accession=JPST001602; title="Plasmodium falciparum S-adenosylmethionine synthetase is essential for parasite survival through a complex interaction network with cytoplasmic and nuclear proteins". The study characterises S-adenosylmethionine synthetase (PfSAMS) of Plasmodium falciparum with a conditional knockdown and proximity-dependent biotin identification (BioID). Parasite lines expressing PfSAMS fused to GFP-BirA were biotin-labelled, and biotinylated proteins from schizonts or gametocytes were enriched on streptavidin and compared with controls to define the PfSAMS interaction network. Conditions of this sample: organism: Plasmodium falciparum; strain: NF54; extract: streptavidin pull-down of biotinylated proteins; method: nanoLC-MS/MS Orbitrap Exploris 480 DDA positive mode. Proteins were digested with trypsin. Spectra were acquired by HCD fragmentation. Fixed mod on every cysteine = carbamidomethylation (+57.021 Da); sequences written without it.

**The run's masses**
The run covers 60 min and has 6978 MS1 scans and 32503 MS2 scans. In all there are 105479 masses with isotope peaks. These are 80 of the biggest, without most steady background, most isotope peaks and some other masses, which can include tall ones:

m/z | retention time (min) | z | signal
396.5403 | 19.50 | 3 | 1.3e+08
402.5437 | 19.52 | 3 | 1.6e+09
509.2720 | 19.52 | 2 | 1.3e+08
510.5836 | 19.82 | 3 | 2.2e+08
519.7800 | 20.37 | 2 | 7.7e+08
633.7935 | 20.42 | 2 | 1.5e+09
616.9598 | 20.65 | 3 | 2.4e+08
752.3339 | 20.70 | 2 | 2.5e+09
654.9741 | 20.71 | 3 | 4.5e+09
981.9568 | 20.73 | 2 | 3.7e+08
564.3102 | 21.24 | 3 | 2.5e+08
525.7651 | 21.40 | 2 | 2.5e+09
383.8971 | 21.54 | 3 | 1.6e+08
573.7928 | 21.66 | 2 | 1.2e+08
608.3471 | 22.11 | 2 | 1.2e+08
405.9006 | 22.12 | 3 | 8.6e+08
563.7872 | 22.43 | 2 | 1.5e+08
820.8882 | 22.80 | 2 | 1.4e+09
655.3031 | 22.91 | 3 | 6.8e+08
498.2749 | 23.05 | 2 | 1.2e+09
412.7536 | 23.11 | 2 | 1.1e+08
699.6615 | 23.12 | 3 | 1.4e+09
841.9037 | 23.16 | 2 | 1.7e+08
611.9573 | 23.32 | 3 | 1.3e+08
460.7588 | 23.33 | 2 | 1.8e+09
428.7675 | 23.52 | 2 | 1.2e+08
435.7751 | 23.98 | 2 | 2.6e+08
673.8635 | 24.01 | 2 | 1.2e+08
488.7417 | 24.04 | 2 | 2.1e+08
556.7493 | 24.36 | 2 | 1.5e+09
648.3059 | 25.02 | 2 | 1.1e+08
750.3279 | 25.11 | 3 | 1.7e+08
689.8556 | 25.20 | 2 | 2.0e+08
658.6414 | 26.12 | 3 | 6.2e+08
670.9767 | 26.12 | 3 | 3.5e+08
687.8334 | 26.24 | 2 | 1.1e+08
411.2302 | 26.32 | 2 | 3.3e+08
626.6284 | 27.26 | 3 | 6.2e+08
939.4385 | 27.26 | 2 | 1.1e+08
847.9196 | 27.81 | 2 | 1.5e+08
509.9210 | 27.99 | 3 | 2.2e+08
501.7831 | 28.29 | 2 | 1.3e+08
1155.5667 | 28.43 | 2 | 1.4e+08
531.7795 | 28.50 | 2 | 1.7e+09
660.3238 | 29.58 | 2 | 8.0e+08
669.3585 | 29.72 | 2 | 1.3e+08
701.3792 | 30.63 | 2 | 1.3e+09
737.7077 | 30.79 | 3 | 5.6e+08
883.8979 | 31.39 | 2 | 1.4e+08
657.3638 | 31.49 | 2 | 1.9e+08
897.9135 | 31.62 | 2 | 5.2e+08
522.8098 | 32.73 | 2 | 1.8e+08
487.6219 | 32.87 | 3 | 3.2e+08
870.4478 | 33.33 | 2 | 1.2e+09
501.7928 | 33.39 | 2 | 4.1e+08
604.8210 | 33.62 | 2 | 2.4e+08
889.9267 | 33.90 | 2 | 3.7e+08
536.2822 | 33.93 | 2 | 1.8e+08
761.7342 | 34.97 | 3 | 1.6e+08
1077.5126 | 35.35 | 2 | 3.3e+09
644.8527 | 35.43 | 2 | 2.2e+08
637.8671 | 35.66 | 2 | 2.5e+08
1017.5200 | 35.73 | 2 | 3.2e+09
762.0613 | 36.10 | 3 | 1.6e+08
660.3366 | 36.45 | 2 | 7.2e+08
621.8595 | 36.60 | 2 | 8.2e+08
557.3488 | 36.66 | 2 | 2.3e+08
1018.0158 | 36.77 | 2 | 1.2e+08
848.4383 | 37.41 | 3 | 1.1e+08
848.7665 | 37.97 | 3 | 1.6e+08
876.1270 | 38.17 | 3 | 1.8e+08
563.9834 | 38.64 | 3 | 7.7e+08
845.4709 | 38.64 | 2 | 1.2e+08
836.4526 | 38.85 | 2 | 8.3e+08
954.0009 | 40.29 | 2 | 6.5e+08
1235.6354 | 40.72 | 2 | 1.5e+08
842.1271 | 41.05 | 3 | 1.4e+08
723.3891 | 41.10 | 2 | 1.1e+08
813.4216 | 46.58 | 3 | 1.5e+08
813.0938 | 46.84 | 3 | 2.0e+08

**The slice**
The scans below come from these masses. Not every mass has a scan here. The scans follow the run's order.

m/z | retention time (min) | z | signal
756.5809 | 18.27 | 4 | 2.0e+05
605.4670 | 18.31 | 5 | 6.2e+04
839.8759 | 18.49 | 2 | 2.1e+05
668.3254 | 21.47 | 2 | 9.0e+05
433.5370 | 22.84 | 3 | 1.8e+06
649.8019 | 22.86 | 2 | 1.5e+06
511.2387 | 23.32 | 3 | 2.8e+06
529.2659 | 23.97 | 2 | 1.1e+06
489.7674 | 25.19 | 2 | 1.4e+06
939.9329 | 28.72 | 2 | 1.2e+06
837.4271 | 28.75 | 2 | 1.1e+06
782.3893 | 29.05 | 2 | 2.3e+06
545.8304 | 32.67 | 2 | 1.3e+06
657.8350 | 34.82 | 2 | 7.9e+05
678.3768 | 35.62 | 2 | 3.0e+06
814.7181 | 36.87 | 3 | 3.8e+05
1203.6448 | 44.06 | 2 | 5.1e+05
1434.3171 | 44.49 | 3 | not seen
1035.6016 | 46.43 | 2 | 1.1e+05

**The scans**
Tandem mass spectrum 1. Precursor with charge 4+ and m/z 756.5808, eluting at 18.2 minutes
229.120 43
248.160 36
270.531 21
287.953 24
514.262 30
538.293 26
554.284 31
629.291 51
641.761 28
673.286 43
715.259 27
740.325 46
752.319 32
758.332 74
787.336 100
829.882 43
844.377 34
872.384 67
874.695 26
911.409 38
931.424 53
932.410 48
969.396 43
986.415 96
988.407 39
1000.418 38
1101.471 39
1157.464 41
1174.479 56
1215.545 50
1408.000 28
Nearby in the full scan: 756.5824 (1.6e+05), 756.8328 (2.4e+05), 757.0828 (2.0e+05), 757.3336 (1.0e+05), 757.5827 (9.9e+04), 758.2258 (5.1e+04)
Likeliest peptide: DIEENRNETNKDDIYGMNNEDEHTK - 99%
Explained peaks: b13²⁺ at 787.336 | y8 at 986.415 | y6 at 758.332 | y7 at 872.384 | y10 at 1174.479 | y5 at 629.291 | b10 at 1215.545 | y23³⁺ at 932.410 | b6-NH3 at 740.325 | y8-NH3 at 969.396 | b2 at 229.120 | y10-NH3 at 1157.464 | b9 at 1101.471 | b8 at 1000.418 | y2 at 248.160 | prec-NH3⁴⁺ at 752.319 | y4 at 514.262

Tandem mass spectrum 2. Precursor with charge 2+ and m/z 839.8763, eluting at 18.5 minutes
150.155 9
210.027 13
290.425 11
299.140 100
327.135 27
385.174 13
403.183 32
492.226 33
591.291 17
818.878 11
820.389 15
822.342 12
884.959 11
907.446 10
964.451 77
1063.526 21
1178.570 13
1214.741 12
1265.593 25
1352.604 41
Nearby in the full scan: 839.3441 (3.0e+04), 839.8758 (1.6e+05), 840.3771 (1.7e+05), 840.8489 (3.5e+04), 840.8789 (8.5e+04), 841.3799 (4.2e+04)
Likeliest peptide: YYSSDVGSTQVCANK - 99%
Explained peaks: a2 at 299.140 | y9 at 964.451 | y13 at 1352.604 | y4 at 492.226 | b2 at 327.135 | y12 at 1265.593 | y10 at 1063.526 | y5 at 591.291 | y7 at 820.389 | y11 at 1178.570 | y8 at 907.446

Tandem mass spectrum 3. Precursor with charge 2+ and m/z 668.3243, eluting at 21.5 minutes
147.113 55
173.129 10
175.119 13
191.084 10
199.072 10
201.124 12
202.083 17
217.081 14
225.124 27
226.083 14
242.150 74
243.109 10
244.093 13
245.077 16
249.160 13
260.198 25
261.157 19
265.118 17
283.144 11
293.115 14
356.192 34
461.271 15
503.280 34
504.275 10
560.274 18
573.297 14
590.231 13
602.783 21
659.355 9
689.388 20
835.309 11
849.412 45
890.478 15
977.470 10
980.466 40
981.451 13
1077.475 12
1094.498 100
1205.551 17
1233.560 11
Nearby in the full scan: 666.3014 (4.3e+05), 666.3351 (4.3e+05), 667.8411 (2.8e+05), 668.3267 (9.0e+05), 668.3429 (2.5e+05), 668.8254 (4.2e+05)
Likeliest peptide: IQNMCSVNEIK - 99%
Explained peaks: y9 at 1094.498 | b2 at 242.150 | y1 at 147.113 | y7 at 849.412 | y8 at 980.466 | y4 at 503.280 | b3 at 356.192 | b2-NH3 at 225.124 | y2 at 260.198 | y10-H2O²⁺ at 602.783 | y6 at 689.388 | y10-NH3 at 1205.551 | NE-H2O internal at 226.083 | NE internal at 244.093 | y9-NH3 at 1077.475 | QN internal at 243.109

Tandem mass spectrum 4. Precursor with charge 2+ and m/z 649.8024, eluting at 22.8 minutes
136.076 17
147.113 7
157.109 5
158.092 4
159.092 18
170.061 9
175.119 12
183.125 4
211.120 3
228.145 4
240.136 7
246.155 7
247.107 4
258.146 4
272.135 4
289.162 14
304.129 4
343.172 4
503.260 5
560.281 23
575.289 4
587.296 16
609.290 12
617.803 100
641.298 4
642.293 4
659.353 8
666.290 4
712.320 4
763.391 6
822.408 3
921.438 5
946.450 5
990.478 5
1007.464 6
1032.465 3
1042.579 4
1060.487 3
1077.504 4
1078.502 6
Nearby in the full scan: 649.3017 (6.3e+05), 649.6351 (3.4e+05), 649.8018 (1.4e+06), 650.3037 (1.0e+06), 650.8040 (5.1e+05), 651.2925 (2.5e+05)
Likeliest peptide: RAPFDM(ox)FENR - 90%
Explained peaks: prec-CH4SO²⁺ at 617.803 | b5 at 587.296 | y2 at 289.162 | y1 at 175.119 | y8-CH4SO at 1007.464 | y9-CH4SO at 1078.502 | y1-H2O at 157.109 | y2-NH3 at 272.135 | y1-NH3 at 158.092 | b2 at 228.145 | b9-CH4SO at 1060.487 | b2-NH3 at 211.120

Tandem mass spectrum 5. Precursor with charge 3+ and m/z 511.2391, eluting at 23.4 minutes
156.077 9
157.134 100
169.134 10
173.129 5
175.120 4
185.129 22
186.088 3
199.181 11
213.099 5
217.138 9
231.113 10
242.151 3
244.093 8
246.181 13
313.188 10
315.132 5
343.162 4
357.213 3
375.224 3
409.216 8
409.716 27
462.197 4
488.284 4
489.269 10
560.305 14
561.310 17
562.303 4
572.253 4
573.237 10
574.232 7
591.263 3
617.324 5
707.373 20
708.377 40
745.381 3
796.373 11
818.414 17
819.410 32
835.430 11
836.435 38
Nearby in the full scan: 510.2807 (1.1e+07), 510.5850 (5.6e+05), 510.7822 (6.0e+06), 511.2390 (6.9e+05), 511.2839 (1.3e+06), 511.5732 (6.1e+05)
Likeliest peptide: no confident match

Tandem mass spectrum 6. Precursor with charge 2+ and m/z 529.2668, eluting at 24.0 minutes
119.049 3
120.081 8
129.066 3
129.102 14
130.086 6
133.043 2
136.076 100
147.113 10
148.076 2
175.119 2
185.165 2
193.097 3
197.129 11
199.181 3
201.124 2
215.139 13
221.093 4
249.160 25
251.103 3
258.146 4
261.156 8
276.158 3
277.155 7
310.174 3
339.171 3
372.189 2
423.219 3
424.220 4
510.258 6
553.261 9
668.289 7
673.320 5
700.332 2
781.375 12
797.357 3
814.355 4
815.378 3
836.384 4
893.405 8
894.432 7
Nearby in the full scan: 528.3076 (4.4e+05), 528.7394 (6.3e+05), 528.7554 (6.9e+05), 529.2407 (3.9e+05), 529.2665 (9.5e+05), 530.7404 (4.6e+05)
Likeliest peptide: YLIDYENK - 99%
Explained peaks: Y immonium at 136.076 | a2 at 249.160 | y1-H2O at 129.102 | y6 at 781.375 | y1 at 147.113 | y4 at 553.261 | y2 at 261.156 | b7-H2O at 893.405 | y5 at 668.289 | b2 at 277.155 | y1-NH3 at 130.086 | y3-H2O at 372.189

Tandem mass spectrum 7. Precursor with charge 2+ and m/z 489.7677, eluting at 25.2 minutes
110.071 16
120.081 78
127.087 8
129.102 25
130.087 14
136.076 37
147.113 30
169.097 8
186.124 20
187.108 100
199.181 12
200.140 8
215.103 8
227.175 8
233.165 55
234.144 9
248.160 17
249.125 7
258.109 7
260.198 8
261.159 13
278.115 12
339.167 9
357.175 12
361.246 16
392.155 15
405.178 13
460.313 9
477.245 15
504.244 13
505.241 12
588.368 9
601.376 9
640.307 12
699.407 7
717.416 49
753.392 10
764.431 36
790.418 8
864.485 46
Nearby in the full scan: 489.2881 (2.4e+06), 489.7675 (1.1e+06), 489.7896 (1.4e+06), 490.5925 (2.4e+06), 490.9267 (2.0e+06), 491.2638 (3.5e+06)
Likeliest peptide: DVYNNIIK - 98%
Explained peaks: a2 at 187.108 | Y immonium at 136.076 | y6 at 764.431 | y1 at 147.113 | y1-H2O at 129.102 | YNN internal at 392.155 | y1-NH3 at 130.087 | YNNI internal at 505.241 | b2 at 215.103 | y2 at 260.198
Probably mixed in: IFEQVITK/2 at m/z 489.29, with y2 at 248.160 | b2 at 261.159 | y3 at 361.246 | y4 at 460.313 | y5 at 588.368 | y6 at 717.416 | y7 at 864.485

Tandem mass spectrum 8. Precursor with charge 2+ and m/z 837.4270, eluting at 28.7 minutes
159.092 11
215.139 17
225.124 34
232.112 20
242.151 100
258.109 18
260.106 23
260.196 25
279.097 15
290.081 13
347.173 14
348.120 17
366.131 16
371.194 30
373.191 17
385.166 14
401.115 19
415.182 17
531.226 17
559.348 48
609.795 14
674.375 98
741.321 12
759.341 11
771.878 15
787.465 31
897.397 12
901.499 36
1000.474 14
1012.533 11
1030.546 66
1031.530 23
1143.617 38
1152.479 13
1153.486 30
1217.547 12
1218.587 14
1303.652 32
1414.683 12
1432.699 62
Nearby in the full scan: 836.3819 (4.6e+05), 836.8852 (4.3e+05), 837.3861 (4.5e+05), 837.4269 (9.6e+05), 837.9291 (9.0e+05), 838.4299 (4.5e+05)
Likeliest peptide: IQECIENIN(deam)GEIIK - 99%
Explained peaks: b2 at 242.151 | y6 at 674.375 | y9 at 1030.546 | y12 at 1432.699 | y5 at 559.348 | y10 at 1143.617 | y8 at 901.499 | b2-NH3 at 225.124 | y11 at 1303.652 | y7 at 787.465 | b3 at 371.194 | y2 at 260.196 | QE internal at 258.109 | IN(deam)GE internal at 415.182 | b4 at 531.226 | y13-H2O²⁺ at 771.878 | b8 at 1000.474 | EC internal at 290.081 | y12-H2O at 1414.683 | y9-H2O at 1012.533

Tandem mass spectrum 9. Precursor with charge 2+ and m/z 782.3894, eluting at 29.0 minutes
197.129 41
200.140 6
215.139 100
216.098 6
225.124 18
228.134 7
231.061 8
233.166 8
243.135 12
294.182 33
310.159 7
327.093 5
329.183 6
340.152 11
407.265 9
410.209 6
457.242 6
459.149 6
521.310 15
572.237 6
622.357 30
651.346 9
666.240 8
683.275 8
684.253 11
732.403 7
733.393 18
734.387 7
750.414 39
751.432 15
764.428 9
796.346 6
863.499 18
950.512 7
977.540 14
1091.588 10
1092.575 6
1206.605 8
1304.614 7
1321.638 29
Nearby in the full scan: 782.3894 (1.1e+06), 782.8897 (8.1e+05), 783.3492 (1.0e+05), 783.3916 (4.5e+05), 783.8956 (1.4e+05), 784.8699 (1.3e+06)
Likeliest peptide: EIDDNNIQTNIFK - 99%
Explained peaks: a2 at 215.139 | y6 at 750.414 | y2 at 294.182 | y5 at 622.357 | y11 at 1321.638 | y7 at 863.499 | y6-NH3 at 733.393 | b2-H2O at 225.124 | y4 at 521.310 | y8 at 977.540 | b2 at 243.135 | b6-NH3 at 684.253 | b3-H2O at 340.152 | y9 at 1091.588 | y3 at 407.265 | y10 at 1206.605 | DD internal at 231.061 | y6-H2O at 732.403 | y11-NH3 at 1304.614 | NI internal at 228.134 | TN internal at 216.098 | DDNN internal at 459.149 | NI-CO internal at 200.140 | b7-H2O at 796.346 | NIQT internal at 457.242 | TNI internal at 329.183

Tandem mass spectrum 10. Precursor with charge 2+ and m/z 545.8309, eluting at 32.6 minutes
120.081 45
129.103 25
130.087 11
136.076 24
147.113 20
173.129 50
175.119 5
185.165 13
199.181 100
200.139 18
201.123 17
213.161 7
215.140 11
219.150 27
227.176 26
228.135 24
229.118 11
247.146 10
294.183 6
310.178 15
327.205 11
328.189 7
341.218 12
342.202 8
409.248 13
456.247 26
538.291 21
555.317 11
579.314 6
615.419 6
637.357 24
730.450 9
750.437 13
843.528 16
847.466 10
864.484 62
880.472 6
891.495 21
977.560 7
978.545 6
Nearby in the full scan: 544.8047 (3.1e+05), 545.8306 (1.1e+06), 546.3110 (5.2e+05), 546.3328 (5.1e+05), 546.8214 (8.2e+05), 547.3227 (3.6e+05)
Likeliest peptide: LINIVEVYK - 99%
Explained peaks: a2 at 199.181 | y7 at 864.484 | NIVE internal at 456.247 | b2 at 227.176 | y1-H2O at 129.103 | IN internal at 228.135 | y5 at 637.357 | Y immonium at 136.076 | y4 at 538.291 | y1 at 147.113 | IN-CO internal at 200.139 | VE-CO internal at 201.123 | y2 at 310.178 | y6 at 750.437 | y3 at 409.248 | IV-CO internal at 185.165 | b3 at 341.218 | y1-NH3 at 130.087 | NIV internal at 327.205 | VE internal at 229.118 | y7-NH3 at 847.466 | IVE internal at 342.202 | VEV internal at 328.189 | IV internal at 213.161 | y8 at 977.560

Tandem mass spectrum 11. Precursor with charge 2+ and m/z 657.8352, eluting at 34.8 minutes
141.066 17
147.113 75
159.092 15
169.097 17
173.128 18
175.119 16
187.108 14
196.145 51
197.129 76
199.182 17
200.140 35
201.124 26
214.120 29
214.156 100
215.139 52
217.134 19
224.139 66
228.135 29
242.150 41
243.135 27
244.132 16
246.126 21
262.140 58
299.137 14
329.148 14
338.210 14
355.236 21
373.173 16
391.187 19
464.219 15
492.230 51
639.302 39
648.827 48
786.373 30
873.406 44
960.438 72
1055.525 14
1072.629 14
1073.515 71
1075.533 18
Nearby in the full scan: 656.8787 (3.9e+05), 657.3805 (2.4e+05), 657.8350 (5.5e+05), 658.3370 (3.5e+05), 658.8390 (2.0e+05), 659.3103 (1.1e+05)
Likeliest peptide: QLLSSFFTEDK - 99%
Explained peaks: a2 at 214.156 | y1 at 147.113 | y8 at 960.438 | y9 at 1073.515 | b2-H2O at 224.139 | y2 at 262.140 | y4 at 492.230 | prec-H2O²⁺ at 648.827 | y7 at 873.406 | b2 at 242.150 | y5 at 639.302 | y6 at 786.373 | LS internal at 201.124 | b3 at 355.236 | y3 at 391.187 | LS-CO internal at 173.128 | y2-H2O at 244.132 | y3-H2O at 373.173 | y9-H2O at 1055.525 | b3-NH3 at 338.210

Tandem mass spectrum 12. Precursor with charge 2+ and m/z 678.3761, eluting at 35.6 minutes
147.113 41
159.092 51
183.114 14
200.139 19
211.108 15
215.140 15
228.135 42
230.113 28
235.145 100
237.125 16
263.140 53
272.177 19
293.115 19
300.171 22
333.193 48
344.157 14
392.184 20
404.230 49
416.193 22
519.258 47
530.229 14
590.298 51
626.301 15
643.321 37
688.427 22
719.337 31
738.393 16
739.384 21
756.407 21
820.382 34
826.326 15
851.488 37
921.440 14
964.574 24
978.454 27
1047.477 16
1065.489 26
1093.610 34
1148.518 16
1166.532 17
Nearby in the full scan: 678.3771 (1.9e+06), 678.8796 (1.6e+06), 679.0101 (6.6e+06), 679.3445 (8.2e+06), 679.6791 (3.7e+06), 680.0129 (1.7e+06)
Likeliest peptide: VYELYSDIILK - 99%
Explained peaks: a2 at 235.145 | b2 at 263.140 | y1 at 147.113 | y7 at 851.488 | y9 at 1093.610 | y8 at 964.574 | y6 at 688.427 | b3 at 392.184

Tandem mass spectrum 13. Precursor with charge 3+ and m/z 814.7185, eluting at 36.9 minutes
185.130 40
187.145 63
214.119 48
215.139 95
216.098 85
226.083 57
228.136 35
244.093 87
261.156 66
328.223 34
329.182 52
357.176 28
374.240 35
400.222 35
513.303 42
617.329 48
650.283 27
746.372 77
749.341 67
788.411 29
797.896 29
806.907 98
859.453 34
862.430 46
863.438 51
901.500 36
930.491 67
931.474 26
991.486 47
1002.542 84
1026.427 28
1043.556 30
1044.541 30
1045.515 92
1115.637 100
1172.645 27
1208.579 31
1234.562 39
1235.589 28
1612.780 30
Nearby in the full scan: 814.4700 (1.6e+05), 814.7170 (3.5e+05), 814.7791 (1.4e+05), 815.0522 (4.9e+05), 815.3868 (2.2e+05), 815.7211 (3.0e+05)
Likeliest peptide: KNEYDVLENEYDALENELNK - 99%
Explained peaks: y9 at 1045.515 | y6 at 746.372 | b6 at 749.341 | y8 at 930.491 | y2 at 261.156 | b7+i at 863.438 | y5 at 617.329 | b8 at 991.486 | b7 at 862.430 | b10 at 1234.562 | y3 at 374.240 | y7 at 859.453 | y10 at 1208.579 | b17-NH3²⁺ at 1026.427 | LEN internal at 357.176 | b5 at 650.283

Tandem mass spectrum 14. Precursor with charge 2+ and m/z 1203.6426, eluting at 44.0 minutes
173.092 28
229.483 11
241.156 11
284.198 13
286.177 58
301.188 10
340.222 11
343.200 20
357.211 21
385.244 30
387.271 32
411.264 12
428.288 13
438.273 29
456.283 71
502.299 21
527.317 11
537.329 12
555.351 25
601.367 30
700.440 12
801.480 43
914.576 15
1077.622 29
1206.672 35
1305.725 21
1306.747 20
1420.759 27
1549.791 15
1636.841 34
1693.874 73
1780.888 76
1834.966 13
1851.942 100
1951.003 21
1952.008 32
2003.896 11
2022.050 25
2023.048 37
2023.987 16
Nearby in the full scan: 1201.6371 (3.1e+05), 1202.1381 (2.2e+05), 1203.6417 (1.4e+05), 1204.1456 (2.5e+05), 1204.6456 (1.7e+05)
Likeliest peptide: TALVAVASGSEDVEYITVVDVLR - 99%
Explained peaks: y17 at 1851.942 | y16 at 1780.888 | y15 at 1693.874 | b5 at 456.283 | b3 at 286.177 | y7 at 801.480 | y19+i at 2023.048 | y10 at 1206.672 | y14 at 1636.841 | y3 at 387.271 | y18+i at 1952.008 | y5 at 601.367 | b4 at 385.244 | b5-H2O at 438.273 | y9 at 1077.622 | b2 at 173.092 | y12 at 1420.759 | b6 at 555.351 | y19 at 2022.050 | y11 at 1305.725 | y4 at 502.299 | y18 at 1951.003 | y8 at 914.576 | y13 at 1549.791 | a5 at 428.288 | ALV internal at 284.198 | y6 at 700.440

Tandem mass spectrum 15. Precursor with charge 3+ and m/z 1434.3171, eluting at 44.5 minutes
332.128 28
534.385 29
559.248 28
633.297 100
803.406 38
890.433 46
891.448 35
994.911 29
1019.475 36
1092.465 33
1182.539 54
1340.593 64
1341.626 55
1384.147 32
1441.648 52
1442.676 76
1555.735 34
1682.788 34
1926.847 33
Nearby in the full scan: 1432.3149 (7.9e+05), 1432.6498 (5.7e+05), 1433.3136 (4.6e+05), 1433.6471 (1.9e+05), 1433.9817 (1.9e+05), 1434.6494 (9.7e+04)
Likeliest peptide: unknown

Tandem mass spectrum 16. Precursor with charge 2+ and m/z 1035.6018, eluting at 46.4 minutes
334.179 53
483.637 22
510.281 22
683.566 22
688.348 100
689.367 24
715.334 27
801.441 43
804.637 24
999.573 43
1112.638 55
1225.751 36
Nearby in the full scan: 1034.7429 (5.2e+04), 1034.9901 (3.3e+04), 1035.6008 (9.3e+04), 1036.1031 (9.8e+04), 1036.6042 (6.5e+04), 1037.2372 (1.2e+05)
Likeliest peptide: GYIVGQNIILVVLPEVESK - 90%
Explained peaks: y6 at 688.348 | y10 at 1112.638 | b3 at 334.179 | y9 at 999.573 | y7 at 801.441 | y11 at 1225.751 | b7-NH3 at 715.334

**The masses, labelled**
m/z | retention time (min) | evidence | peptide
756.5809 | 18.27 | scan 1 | DIEENRNETNKDDIYGMNNEDEHTK
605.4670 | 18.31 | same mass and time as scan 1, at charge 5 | DIEENRNETNKDDIYGMNNEDEHTK
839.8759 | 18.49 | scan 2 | YYSSDVGSTQVCANK
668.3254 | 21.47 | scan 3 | IQNMCSVNEIK
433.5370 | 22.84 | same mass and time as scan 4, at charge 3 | RAPFDM(ox)FENR
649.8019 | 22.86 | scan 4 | RAPFDM(ox)FENR
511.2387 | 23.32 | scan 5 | not assigned
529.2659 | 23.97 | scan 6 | YLIDYENK
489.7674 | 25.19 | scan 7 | DVYNNIIK
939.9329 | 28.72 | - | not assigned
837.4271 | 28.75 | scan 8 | IQECIENIN(deam)GEIIK
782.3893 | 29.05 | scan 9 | EIDDNNIQTNIFK
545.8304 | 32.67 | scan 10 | LINIVEVYK
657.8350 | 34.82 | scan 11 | QLLSSFFTEDK
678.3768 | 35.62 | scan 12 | VYELYSDIILK
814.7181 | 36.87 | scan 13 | KNEYDVLENEYDALENELNK
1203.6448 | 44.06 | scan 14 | TALVAVASGSEDVEYITVVDVLR
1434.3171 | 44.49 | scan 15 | not assigned
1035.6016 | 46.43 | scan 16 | GYIVGQNIILVVLPEVESK